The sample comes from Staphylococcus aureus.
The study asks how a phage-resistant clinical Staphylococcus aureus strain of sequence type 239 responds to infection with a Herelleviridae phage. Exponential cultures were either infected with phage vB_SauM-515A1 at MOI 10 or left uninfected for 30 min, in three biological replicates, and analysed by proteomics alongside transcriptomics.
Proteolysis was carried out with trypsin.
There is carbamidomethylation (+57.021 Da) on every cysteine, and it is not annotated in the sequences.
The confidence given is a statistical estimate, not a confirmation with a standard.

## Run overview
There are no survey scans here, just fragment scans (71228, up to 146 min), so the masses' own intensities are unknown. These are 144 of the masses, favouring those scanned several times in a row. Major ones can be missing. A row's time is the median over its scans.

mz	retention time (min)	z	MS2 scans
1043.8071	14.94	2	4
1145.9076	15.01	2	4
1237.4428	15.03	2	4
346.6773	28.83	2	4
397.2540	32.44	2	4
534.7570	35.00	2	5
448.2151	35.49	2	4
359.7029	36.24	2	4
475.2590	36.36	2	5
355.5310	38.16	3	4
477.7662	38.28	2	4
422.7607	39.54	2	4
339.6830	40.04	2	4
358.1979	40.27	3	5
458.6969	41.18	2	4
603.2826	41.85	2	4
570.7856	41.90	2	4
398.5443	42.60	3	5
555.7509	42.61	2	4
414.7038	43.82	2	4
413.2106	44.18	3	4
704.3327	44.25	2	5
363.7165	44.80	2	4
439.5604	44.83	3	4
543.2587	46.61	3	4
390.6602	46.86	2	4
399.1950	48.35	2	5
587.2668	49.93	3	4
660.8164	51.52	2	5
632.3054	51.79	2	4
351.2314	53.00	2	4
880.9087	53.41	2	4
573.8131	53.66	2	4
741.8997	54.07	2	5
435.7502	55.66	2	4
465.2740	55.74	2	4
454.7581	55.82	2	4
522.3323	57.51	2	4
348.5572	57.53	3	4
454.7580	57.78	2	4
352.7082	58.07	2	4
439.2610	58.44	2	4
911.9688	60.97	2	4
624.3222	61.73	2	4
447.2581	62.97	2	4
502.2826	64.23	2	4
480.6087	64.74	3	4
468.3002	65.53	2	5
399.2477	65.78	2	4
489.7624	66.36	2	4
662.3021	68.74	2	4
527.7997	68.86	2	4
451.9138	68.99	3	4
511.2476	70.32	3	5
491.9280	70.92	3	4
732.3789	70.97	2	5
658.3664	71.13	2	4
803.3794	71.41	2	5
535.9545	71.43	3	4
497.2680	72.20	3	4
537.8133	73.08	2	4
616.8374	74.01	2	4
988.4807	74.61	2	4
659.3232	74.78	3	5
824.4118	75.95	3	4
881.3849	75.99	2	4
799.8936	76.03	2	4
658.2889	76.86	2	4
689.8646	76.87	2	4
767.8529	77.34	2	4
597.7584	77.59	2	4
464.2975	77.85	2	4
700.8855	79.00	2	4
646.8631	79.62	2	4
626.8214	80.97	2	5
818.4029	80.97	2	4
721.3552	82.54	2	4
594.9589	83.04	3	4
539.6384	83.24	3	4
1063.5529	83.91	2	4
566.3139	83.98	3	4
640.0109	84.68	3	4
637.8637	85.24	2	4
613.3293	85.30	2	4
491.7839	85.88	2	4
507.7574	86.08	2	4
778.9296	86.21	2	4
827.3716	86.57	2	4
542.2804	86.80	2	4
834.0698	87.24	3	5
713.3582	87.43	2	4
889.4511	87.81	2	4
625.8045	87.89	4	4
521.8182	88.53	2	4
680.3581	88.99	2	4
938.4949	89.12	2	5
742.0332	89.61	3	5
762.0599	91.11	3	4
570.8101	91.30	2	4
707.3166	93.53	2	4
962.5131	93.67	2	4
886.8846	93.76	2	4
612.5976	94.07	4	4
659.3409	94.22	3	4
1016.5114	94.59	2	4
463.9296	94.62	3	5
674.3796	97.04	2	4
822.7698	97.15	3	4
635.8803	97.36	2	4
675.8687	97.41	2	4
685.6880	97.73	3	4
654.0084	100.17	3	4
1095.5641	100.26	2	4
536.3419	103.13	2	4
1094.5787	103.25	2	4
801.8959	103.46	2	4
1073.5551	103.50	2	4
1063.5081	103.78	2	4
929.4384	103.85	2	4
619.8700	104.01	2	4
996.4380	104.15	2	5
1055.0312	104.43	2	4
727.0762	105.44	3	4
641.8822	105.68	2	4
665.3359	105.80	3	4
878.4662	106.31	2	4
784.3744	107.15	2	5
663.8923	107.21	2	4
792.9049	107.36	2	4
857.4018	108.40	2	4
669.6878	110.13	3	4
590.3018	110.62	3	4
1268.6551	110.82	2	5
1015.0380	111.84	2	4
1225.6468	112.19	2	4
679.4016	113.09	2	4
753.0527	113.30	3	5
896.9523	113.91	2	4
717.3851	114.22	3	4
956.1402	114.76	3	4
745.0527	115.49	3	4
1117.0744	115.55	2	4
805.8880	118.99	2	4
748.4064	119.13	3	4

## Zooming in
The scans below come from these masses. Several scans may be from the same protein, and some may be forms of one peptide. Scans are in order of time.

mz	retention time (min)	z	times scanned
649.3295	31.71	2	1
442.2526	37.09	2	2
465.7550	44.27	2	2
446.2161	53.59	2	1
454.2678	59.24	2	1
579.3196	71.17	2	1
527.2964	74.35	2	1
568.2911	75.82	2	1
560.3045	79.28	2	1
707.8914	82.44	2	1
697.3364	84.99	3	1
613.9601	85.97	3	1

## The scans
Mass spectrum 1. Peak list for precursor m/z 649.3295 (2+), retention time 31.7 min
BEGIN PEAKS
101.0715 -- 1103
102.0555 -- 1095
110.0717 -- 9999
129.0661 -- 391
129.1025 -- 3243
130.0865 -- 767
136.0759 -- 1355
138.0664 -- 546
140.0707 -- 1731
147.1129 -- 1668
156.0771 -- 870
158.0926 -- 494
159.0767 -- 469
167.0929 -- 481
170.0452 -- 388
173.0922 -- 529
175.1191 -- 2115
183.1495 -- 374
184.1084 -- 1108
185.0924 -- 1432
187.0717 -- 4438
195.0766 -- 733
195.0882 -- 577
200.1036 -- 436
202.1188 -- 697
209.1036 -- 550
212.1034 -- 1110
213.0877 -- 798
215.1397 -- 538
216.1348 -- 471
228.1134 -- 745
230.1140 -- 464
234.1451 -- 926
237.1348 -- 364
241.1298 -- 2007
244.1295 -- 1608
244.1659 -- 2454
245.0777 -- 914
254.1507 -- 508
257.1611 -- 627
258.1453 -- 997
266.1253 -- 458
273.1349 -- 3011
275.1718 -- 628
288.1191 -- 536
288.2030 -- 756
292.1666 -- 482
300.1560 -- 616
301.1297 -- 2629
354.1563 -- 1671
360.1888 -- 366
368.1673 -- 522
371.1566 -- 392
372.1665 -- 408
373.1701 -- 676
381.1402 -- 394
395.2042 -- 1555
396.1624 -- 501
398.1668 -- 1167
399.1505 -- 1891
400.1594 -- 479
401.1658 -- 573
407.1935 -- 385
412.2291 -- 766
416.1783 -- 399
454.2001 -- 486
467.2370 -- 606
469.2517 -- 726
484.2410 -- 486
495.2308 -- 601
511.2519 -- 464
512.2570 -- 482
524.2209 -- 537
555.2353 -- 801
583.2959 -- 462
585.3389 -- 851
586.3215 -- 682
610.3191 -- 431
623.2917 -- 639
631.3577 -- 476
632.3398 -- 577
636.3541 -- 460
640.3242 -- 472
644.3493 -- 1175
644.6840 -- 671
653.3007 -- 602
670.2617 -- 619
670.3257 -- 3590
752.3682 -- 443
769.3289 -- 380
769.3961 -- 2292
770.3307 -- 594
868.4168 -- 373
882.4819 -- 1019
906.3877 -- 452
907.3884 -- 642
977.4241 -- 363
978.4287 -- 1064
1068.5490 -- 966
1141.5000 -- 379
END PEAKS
Labelled peaks:
147.1129 y1 +K
275.1718 y2 +Q
412.2291 y3 +H
469.2517 y4 +G
583.2959 y5 +N
670.3257 y6 +S
769.3961 y7 +V
882.4819 y8 +I
1068.5490 y10 +GE
230.1140 b2 +QT
416.1783 b4 +GE
129.1025 y1-H2O
130.0865 y1-NH3
257.1611 y2-H2O
258.1453 y2-NH3
395.2042 y3-NH3
653.3007 y6-NH3
752.3682 y7-NH3
212.1034 b2-H2O
213.0877 b2-NH3
398.1668 b4-H2O
399.1505 b4-NH3
511.2519 b5-H2O
610.3191 b6-H2O
868.4168 b9-H2O
101.0715 a1
202.1188 a2
640.3242 precursor-H2O++
288.1191 int. TGE
300.1560 int. GEI
396.1624 int. SNGH
102.0555 imm. E
110.0717 imm. H
Peptide candidates:
1. QTGEIVSNGHQK | 99%

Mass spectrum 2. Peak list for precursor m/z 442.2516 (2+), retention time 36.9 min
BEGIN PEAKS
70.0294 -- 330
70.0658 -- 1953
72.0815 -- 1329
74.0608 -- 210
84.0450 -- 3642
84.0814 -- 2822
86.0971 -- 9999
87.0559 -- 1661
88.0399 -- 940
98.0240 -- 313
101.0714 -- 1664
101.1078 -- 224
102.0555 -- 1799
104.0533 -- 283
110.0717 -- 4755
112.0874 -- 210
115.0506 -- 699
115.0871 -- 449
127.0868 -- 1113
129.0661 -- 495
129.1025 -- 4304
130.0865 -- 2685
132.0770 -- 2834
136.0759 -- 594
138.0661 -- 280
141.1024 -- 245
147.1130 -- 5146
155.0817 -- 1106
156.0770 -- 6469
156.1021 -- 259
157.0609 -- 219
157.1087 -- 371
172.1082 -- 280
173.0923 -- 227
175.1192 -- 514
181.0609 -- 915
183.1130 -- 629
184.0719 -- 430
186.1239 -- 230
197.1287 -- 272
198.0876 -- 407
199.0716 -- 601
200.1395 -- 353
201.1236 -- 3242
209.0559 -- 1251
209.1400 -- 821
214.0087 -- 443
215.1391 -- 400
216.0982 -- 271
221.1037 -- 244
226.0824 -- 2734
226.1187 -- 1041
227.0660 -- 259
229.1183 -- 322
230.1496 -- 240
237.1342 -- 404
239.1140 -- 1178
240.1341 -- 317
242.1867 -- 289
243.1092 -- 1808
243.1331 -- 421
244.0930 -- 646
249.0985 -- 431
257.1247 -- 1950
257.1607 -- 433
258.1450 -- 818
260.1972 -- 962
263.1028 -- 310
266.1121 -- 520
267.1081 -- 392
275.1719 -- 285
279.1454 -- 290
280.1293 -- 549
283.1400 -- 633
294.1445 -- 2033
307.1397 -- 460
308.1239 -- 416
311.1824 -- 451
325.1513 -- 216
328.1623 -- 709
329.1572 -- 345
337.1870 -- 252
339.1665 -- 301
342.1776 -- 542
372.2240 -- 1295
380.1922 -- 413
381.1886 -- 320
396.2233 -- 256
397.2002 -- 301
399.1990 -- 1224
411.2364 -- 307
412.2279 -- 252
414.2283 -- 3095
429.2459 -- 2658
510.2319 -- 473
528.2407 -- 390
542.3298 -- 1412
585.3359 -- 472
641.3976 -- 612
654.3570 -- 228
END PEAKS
Labelled peaks:
147.1130 y1 +K
275.1719 y2 +Q
372.2240 y3 +P
429.2459 y4 +G
542.3298 y5 +I
641.3976 y6 +V
243.1092 b2 +NQ
342.1776 b3 +V
129.1025 y1-H2O
130.0865 y1-NH3
257.1607 y2-H2O
258.1450 y2-NH3
411.2364 y4-H2O
226.0824 b2-NH3
325.1513 b3-NH3
87.0559 a1
283.1400 int. GPQ
396.2233 int. IGPQ
70.0658 imm. P
72.0815 imm. V
84.0450 imm. Q-NH3
84.0814 imm. K-NH3
86.0971 imm. L/I
101.0714 imm. Q
101.1078 imm. K
Peptide candidates:
1. NQVIGPQK | 99%

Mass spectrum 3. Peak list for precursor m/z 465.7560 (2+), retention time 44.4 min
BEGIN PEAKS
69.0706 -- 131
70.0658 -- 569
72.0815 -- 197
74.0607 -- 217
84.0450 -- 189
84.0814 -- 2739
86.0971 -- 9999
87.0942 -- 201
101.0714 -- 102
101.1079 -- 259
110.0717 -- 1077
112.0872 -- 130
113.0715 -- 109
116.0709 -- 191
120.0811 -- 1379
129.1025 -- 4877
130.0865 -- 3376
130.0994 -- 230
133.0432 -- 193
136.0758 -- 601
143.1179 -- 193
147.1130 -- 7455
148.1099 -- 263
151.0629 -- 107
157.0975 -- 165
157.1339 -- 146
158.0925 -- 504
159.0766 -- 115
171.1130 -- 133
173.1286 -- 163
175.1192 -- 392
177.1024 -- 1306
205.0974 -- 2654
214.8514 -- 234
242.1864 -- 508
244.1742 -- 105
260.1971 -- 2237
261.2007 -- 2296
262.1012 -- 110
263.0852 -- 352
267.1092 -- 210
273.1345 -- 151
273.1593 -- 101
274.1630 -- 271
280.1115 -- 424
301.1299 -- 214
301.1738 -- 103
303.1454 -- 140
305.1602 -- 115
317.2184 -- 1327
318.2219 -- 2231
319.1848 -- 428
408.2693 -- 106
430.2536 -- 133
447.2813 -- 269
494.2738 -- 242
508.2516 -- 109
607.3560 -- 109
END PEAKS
Labelled peaks:
147.1130 y1 +K
267.1092 b2 +HE
508.2516 b4 +IQ
129.1025 y1-H2O
130.0865 y1-NH3
84.0450 imm. E-H2O
84.0814 imm. K-NH3
86.0971 imm. L/I
101.0714 imm. Q
101.1079 imm. K
110.0717 imm. H
136.0758 imm. Y
Peptide candidates:
1. HEIQLYK | 60%
2. HEIQYLK | 10%
3. none of these | 30%
The order of two neighbouring residues is in doubt.

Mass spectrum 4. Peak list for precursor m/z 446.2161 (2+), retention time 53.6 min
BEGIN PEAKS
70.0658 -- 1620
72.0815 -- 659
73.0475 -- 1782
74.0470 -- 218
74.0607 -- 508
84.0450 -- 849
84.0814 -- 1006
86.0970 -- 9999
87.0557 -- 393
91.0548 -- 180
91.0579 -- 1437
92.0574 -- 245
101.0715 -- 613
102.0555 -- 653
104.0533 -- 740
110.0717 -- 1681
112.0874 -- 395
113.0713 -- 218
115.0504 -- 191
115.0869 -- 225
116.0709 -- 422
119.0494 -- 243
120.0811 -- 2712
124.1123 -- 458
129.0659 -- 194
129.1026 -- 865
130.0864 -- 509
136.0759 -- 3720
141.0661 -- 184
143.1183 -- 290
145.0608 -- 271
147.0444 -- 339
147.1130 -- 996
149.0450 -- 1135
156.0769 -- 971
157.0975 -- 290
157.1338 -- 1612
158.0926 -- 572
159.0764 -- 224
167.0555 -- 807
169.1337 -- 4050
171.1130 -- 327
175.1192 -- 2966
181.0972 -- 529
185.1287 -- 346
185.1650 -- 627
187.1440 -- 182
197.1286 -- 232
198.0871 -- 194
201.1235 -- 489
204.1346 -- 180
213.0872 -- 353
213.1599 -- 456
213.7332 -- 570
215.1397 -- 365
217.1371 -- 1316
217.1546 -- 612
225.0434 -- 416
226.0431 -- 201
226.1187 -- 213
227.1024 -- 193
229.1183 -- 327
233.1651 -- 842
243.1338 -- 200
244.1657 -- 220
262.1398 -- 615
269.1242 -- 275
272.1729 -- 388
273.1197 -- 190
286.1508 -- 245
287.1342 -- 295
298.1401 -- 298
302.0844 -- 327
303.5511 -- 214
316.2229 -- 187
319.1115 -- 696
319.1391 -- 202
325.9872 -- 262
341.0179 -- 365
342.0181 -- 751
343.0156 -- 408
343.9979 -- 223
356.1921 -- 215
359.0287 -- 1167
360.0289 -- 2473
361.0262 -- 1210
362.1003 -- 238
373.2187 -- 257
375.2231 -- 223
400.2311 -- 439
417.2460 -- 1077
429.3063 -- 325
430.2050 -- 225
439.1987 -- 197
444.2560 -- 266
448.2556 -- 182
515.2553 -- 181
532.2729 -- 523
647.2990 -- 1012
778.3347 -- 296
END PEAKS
Labelled peaks:
175.1192 y1 +R
417.2460 y3 +LE
532.2729 y4 +D
647.2990 y5 +D
778.3347 y6 +M
158.0926 y1-NH3
286.1508 y2-H2O
287.1342 y2-NH3
217.1371 a2
362.1003 int. MDD
84.0450 imm. E-H2O
86.0970 imm. L/I
102.0555 imm. E
104.0533 imm. M
112.0874 imm. R-NH3
Peptide candidates:
1. LMDDLER | 85%
2. none of these | 15%

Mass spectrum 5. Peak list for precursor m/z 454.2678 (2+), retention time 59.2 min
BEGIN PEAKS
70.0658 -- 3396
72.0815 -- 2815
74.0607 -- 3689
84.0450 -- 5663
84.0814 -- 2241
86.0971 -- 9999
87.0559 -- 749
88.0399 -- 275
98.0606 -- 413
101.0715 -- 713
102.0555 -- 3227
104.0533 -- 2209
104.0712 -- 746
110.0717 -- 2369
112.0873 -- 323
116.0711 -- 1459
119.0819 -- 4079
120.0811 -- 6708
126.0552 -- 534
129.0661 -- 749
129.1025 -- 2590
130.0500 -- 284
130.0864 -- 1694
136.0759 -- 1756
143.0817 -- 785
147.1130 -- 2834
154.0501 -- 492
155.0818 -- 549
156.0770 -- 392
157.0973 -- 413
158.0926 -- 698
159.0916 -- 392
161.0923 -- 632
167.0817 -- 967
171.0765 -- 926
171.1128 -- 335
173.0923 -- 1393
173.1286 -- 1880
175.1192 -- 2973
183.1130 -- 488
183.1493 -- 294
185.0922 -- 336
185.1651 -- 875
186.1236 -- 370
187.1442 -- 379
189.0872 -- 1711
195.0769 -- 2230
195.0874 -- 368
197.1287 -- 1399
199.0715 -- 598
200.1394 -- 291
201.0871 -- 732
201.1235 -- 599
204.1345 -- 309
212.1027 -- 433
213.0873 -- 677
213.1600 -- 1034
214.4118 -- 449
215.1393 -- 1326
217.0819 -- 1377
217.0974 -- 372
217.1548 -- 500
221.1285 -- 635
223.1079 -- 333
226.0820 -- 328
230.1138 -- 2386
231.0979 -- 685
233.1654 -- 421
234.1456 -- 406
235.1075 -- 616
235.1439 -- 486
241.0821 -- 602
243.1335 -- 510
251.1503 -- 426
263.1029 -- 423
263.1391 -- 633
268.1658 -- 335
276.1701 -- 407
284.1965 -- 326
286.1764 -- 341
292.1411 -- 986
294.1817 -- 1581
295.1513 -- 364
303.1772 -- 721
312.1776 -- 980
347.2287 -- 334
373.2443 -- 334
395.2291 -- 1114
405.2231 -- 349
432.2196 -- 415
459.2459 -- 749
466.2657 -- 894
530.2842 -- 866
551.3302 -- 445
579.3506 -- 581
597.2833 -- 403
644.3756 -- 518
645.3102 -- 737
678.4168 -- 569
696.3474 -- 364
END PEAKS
Labelled peaks:
147.1130 y1 +K
294.1817 y2 +F
395.2291 y3 +T
466.2657 y4 +A
579.3506 y5 +L
678.4168 y6 +V
230.1138 b2 +TQ
129.1025 y1-H2O
130.0864 y1-NH3
276.1701 y2-H2O
212.1027 b2-H2O
213.0873 b2-NH3
74.0607 a1
268.1658 int. LAT-H2O
284.1965 int. VLA
286.1764 int. LAT
72.0815 imm. V
84.0450 imm. Q-NH3
84.0814 imm. K-NH3
86.0971 imm. L/I
101.0715 imm. Q
120.0811 imm. F
Peptide candidates:
1. TQVLATFK | 99%

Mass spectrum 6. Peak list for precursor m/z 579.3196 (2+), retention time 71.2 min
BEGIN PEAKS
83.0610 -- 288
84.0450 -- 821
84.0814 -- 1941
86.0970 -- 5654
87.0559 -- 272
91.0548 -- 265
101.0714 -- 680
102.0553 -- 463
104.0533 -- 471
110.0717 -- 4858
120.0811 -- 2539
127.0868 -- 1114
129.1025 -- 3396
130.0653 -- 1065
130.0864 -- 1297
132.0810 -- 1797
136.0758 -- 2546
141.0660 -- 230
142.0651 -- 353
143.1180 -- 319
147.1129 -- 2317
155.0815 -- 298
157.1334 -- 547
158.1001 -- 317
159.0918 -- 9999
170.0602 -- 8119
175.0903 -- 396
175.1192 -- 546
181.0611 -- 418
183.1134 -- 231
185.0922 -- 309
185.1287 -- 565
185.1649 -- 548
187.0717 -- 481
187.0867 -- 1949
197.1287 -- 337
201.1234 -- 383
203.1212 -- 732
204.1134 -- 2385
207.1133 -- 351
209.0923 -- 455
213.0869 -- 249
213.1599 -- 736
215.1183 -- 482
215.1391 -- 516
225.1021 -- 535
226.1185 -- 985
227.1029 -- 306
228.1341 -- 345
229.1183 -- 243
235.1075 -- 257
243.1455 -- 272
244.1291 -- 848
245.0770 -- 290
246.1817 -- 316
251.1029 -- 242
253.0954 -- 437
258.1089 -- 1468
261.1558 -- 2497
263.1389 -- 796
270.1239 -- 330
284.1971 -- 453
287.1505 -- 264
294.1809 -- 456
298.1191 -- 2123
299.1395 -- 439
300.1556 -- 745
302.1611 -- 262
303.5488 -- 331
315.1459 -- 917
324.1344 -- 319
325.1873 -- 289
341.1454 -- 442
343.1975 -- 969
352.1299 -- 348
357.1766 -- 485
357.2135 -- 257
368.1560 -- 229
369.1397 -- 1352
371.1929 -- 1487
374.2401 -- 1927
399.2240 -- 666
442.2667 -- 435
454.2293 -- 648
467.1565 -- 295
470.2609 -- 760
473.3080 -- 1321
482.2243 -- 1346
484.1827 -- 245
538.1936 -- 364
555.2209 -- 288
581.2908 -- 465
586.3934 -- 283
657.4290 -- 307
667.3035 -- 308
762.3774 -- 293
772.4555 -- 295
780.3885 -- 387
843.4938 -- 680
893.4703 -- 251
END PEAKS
Labelled peaks:
147.1129 y1 +K
261.1558 y2 +N
374.2401 y3 +L
473.3080 y4 +V
586.3934 y5 +I
657.4290 y6 +A
772.4555 y7 +D
843.4938 y8 +A
315.1459 b2 +WQ
129.1025 y1-H2O
130.0864 y1-NH3
243.1455 y2-H2O
244.1291 y2-NH3
357.2135 y3-NH3
298.1191 b2-NH3
484.1827 b4-NH3
555.2209 b5-NH3
287.1505 a2
258.1089 int. ADA
284.1971 int. AIV
300.1556 int. DAI
371.1929 int. ADAI
399.2240 int. DAIV
84.0450 imm. Q-NH3
84.0814 imm. K-NH3
86.0970 imm. L/I
87.0559 imm. N
101.0714 imm. Q
159.0918 imm. W
Peptide candidates:
1. WQADAIVLNK | 99%

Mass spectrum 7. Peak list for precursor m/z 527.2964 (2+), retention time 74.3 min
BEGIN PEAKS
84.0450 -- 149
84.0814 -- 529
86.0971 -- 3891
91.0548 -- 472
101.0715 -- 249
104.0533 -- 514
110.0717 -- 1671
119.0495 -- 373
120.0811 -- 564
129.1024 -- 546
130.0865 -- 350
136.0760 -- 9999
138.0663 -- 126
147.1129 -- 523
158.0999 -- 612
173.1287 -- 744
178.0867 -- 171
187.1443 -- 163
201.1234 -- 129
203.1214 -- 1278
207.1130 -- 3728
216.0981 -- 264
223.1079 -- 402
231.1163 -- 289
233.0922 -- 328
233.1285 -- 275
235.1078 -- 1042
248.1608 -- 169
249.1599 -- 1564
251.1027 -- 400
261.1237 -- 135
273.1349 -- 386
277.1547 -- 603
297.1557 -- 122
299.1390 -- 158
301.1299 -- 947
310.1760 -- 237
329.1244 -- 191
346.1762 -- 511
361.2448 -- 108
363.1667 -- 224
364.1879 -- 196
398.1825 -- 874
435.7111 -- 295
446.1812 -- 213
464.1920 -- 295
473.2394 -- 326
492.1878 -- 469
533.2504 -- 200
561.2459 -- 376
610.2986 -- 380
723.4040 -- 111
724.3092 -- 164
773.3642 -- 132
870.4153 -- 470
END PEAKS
Labelled peaks:
147.1129 y1 +K
248.1608 y2 +T
361.2448 y3 +L
723.4040 y6 +SQF
231.1163 b2 +MV
129.1024 y1-H2O
130.0865 y1-NH3
310.1760 y5-NH3++
203.1214 a2
363.1667 int. SQF
84.0450 imm. Q-NH3
84.0814 imm. K-NH3
86.0971 imm. L/I
101.0715 imm. Q
104.0533 imm. M
120.0811 imm. F
Peptide candidates:
1. MVVSQFLTK via the M+1 peak | 70%
2. none of these | 30%

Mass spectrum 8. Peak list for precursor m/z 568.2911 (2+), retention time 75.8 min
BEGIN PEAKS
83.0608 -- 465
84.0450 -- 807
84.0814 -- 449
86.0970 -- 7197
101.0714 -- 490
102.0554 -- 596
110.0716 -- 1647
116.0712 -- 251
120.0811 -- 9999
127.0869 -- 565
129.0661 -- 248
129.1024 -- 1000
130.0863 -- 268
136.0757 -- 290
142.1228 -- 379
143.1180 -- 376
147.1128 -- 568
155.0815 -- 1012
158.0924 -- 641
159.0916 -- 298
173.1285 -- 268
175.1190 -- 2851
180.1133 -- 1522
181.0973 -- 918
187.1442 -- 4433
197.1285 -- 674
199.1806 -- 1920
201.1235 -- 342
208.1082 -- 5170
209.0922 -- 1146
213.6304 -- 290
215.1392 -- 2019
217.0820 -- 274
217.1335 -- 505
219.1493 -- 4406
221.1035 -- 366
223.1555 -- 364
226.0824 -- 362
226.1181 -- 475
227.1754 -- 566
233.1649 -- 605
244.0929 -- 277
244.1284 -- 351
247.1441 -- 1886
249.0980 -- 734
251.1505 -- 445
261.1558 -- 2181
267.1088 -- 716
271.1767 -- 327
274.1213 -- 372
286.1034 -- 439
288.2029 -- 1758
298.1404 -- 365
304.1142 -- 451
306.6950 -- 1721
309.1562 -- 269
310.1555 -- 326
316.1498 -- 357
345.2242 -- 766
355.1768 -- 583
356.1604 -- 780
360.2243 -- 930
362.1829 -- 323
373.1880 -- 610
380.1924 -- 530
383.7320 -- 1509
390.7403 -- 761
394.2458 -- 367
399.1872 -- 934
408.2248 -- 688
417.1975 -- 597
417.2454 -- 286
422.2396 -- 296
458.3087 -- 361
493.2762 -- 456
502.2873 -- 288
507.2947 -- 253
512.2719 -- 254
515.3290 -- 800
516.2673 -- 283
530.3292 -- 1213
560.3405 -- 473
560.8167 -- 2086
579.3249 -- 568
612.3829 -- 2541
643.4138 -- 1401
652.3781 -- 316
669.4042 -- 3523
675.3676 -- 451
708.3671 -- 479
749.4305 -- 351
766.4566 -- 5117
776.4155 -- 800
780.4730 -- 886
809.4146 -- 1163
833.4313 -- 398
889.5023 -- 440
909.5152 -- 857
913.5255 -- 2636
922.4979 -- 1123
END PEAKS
Labelled peaks: no assignments
Peptide candidates: no reliable match
Part of the spectrum fits: LIEHLLEIR, 2+, precursor 568.35. Ions: y1 175.1190, b2 227.1754, y2 288.2029, y3 417.2454, b4 493.2762, y4 530.3292, y5 643.4138, y6 780.4730, y7 909.5152

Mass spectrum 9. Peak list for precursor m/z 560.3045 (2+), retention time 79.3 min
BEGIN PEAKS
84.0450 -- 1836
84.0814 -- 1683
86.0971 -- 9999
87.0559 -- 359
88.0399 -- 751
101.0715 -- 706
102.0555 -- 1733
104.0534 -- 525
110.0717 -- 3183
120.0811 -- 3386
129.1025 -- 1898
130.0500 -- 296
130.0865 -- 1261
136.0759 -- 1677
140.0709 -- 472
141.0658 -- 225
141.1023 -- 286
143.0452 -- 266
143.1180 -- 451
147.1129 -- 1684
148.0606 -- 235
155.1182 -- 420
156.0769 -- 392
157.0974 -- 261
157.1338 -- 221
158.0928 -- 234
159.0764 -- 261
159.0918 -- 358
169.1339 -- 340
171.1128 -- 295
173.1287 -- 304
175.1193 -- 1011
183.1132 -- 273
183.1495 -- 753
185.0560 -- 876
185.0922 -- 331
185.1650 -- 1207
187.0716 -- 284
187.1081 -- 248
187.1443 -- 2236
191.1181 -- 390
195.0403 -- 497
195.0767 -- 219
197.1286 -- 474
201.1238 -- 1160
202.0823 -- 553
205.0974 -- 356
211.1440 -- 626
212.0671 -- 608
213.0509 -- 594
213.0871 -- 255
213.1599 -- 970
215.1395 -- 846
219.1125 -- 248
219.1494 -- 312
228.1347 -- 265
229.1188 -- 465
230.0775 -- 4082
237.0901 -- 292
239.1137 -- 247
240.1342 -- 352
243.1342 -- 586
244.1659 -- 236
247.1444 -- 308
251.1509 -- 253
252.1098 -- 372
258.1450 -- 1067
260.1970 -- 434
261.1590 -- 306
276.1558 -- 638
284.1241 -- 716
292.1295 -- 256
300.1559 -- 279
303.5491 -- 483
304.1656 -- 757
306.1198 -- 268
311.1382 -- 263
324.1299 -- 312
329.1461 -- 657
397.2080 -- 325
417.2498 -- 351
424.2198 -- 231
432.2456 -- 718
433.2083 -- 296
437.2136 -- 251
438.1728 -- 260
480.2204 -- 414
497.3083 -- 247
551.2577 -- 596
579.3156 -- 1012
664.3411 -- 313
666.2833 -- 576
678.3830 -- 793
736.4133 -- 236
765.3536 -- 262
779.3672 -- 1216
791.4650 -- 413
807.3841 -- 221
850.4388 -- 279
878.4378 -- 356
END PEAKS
Labelled peaks:
147.1129 y1 +K
276.1558 y2 +E
432.2456 y4 +GV
579.3156 y5 +F
678.3830 y6 +V
791.4650 y7 +L
230.0775 b2 +DN
329.1461 b3 +V
129.1025 y1-H2O
130.0865 y1-NH3
258.1450 y2-H2O
212.0671 b2-H2O
213.0509 b2-NH3
311.1382 b3-H2O
424.2198 b4-H2O
88.0399 a1
202.0823 a2
304.1656 int. VFG
417.2498 int. LVFG
433.2083 int. FGVE
84.0450 imm. E-H2O
84.0814 imm. K-NH3
86.0971 imm. L/I
87.0559 imm. N
102.0555 imm. E
120.0811 imm. F
Peptide candidates:
1. DNVLVFGVEK | 99%

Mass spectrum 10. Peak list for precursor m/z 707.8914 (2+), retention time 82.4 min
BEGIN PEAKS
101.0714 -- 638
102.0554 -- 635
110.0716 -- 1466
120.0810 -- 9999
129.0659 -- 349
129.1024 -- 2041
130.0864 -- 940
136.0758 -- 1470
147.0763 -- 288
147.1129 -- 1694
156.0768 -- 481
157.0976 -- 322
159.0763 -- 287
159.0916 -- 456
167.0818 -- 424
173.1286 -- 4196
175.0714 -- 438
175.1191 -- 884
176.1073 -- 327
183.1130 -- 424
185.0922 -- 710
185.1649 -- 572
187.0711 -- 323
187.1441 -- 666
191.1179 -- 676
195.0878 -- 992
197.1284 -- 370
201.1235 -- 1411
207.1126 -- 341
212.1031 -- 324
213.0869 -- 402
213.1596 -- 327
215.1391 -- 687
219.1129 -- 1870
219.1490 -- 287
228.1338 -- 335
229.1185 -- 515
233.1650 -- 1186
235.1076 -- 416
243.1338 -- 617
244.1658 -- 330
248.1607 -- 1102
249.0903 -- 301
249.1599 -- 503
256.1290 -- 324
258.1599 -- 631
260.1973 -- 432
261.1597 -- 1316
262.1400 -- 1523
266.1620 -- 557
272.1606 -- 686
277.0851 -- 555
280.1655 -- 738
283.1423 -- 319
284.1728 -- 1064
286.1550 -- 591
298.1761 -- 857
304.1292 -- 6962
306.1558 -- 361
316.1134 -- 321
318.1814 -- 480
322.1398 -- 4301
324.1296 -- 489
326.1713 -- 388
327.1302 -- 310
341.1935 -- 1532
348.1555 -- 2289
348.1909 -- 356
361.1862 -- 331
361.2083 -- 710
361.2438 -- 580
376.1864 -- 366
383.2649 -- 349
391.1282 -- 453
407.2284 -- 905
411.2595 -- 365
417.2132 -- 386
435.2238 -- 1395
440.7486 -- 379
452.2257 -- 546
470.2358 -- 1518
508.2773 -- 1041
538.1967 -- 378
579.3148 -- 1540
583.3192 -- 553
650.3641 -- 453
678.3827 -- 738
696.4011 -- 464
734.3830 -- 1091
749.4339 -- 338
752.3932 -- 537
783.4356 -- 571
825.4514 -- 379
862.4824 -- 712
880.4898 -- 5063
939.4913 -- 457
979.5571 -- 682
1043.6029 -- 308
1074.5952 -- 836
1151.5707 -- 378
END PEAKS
Labelled peaks:
147.1129 y1 +K
284.1728 y2 +H
341.1935 y3 +G
470.2358 y4 +E
583.3192 y5 +I
696.4011 y6 +L
783.4356 y7 +S
880.4898 y8 +P
440.7486 y8++
979.5571 y9 +V
175.0714 b2 +SS
322.1398 b3 +F
435.2238 b4 +L
129.1024 y1-H2O
130.0864 y1-NH3
266.1620 y2-H2O
452.2257 y4-H2O
862.4824 y8-H2O
304.1292 b3-H2O
417.2132 b4-H2O
147.0763 a2
407.2284 a4
157.0976 int. PS-CO
159.0763 int. EG-CO
167.0818 int. PS-H2O
173.1286 int. SL-CO
183.1130 int. SL-H2O
185.0922 int. PS
185.1649 int. LV-CO
187.0711 int. EG
195.0878 int. GH
197.1284 int. VP
201.1235 int. SL
207.1126 int. SF-CO
213.1596 int. LV
215.1391 int. IE-CO
233.1650 int. FL-CO
235.1076 int. SF
243.1338 int. IE
261.1597 int. FL
280.1655 int. PSL-H2O
298.1761 int. PSL
324.1296 int. EGH
348.1909 int. SFL
411.2595 int. PSLI
102.0554 imm. E
110.0716 imm. H
120.0810 imm. F
Peptide candidates:
1. SSFLVPSLIEGHK via the M+1 peak | 99%

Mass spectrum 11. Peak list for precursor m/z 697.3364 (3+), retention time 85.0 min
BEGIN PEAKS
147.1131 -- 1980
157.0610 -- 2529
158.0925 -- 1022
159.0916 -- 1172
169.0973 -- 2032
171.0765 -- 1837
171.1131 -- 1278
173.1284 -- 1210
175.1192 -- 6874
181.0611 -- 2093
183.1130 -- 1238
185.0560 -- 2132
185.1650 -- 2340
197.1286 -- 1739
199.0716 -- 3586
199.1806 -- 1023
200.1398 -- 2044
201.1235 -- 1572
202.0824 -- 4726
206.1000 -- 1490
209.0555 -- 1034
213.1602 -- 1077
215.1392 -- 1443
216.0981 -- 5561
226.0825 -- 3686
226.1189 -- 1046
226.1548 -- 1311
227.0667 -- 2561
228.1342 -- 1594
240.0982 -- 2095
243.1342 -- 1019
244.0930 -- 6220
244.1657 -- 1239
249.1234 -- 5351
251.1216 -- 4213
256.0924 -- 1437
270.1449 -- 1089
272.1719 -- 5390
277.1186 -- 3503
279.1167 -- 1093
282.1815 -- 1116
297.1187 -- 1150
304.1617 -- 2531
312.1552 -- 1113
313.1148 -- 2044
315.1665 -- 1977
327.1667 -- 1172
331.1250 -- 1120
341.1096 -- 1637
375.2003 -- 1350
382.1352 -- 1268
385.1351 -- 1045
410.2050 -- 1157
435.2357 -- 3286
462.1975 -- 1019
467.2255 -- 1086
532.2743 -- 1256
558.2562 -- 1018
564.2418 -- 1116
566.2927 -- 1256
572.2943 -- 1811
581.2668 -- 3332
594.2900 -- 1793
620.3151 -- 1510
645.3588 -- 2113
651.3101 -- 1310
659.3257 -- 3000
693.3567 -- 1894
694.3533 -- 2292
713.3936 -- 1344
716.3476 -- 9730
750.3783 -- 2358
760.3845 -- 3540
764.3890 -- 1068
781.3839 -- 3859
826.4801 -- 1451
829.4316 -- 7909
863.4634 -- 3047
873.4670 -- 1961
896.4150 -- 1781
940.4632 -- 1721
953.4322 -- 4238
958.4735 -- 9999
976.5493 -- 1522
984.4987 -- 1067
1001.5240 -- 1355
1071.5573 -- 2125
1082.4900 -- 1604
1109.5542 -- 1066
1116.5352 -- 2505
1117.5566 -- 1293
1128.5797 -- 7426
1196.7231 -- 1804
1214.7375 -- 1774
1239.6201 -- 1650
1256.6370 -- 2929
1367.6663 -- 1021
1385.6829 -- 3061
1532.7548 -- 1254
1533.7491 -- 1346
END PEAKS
Labelled peaks:
175.1192 y1 +R
272.1719 y2 +P
435.2357 y3 +Y
572.2943 y4 +H
659.3257 y5 +S
716.3476 y6 +G
829.4316 y7 +L
958.4735 y8 +E
1071.5573 y9 +I
1128.5797 y10 +G
1256.6370 y11 +Q
1385.6829 y12 +E
1532.7548 y13 +F
244.0930 b2 +NE
331.1250 b3 +S
558.2562 b5 +NL
158.0925 y1-NH3
940.4632 y8-H2O
1239.6201 y11-NH3
620.3151 y11-NH3++
1367.6663 y12-H2O
226.0825 b2-H2O
227.0667 b2-NH3
313.1148 b3-H2O
216.0981 a2
171.1131 int. GI
200.1398 int. NL-CO
202.0824 int. SN
215.1392 int. IE-CO
228.1342 int. NL
243.1342 int. IE
249.1234 int. FE-CO
277.1186 int. FE
315.1665 int. SNL
375.2003 int. NLF
462.1975 int. FEQG
1533.7491 y13 13C
Peptide candidates:
1. NESNLFEQGIELGSHYPR | 99%
Likely co-fragmented peptide: MFDQLDIVEER, 2+, precursor 697.83. Ions: b2 279.1167, y2 304.1617, y4 532.2743, y5 645.3588, y6 760.3845, y7 873.4670, y8 1001.5240

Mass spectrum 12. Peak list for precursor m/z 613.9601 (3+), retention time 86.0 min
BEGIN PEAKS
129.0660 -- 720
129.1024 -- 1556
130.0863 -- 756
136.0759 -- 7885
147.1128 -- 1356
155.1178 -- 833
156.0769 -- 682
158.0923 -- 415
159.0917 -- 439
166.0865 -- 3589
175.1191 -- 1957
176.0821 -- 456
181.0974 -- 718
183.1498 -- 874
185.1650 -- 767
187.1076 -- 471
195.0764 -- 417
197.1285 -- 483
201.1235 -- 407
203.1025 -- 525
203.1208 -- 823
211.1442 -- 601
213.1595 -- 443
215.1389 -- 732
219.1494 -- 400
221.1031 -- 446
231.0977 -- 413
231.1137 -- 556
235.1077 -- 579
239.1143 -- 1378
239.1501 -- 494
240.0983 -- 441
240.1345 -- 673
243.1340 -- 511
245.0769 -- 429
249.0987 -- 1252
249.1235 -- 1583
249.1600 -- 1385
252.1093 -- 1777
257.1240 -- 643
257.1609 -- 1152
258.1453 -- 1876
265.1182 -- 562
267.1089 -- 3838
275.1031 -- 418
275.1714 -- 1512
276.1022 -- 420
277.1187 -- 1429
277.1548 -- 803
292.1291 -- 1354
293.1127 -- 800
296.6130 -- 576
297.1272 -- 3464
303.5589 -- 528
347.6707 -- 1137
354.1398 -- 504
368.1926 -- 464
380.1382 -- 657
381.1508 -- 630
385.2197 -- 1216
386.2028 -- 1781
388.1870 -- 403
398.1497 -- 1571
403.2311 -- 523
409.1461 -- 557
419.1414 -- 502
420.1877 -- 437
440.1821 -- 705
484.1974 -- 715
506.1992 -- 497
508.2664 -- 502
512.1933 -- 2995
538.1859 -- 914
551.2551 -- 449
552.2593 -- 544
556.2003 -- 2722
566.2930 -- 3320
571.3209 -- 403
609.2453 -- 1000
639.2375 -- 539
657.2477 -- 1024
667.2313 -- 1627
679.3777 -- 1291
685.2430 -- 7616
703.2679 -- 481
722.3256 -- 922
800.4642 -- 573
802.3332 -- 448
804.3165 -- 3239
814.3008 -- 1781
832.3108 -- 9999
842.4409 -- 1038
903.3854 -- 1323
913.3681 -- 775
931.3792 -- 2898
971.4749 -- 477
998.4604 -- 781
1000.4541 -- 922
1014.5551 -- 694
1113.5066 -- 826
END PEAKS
Labelled peaks:
147.1128 y1 +K
275.1714 y2 +Q
403.2311 y3 +Q
566.2930 y4 +Y
679.3777 y5 +I
842.4409 y6 +Y
971.4749 y7 +E
398.1497 b3 +MEH
512.1933 b4 +N
609.2453 b5 +P
722.3256 b6 +L
129.1024 y1-H2O
130.0863 y1-NH3
257.1609 y2-H2O
258.1453 y2-NH3
385.2197 y3-H2O
386.2028 y3-NH3
380.1382 b3-H2O
296.6130 b5-NH3++
484.1974 a4
381.1508 int. EHN
420.1877 int. YQQ
440.1821 int. FEY
136.0759 imm. Y
Peptide candidates:
1. MEHNPLFEYIYQQK | 99%

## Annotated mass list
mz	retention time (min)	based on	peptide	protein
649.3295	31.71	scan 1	QTGEIVSNGHQK	Putative hemin transport system permease protein HrtB (A0A5S9C358)
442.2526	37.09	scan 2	NQVIGPQK	ftsK
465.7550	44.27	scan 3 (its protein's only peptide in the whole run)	HEIQLYK (uncertain)	Uncharacterized protein (A0A5S9C4L6), if the peptide is right (rests on one peptide)
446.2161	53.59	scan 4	LMDDLER	ftsK
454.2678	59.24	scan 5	TQVLATFK	Putative deoxyribodipyrimidine photolyase (A0A0H3JTY1)
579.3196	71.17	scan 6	WQADAIVLNK	Putative hemin transport system permease protein HrtB (A0A5S9C358)
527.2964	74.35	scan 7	MVVSQFLTK via the M+1 peak (uncertain)	Putative deoxyribodipyrimidine photolyase (A0A0H3JTY1), if the peptide is right
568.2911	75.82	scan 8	unknown	-
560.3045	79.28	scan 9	DNVLVFGVEK	Putative hemin transport system permease protein HrtB (A0A5S9C358)
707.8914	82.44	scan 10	SSFLVPSLIEGHK via the M+1 peak	Putative hemin transport system permease protein HrtB (A0A5S9C358)
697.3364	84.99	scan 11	NESNLFEQGIELGSHYPR	Putative deoxyribodipyrimidine photolyase (A0A0H3JTY1)
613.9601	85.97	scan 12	MEHNPLFEYIYQQK	Putative deoxyribodipyrimidine photolyase (A0A0H3JTY1)

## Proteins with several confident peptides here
- Scans 1, 6, 9 and 10: 4 peptides of Putative hemin transport system permease protein HrtB (TMSFP482_02750, A0A5S9C358). These scans cover residues 50-59 and 87-121 of its 349 residues.
- Scans 2 and 4: 2 peptides of DNA translocase FtsK (ftsK, P64164). These scans cover residues 758-772 of its 788 residues.
- Scans 5, 11 and 12: 3 peptides of Putative deoxyribodipyrimidine photolyase (SAV0691, A0A0H3JTY1). These scans cover residues 13-26, 420-437 and 447-454 of its 457 residues. Scan 7 may belong here too.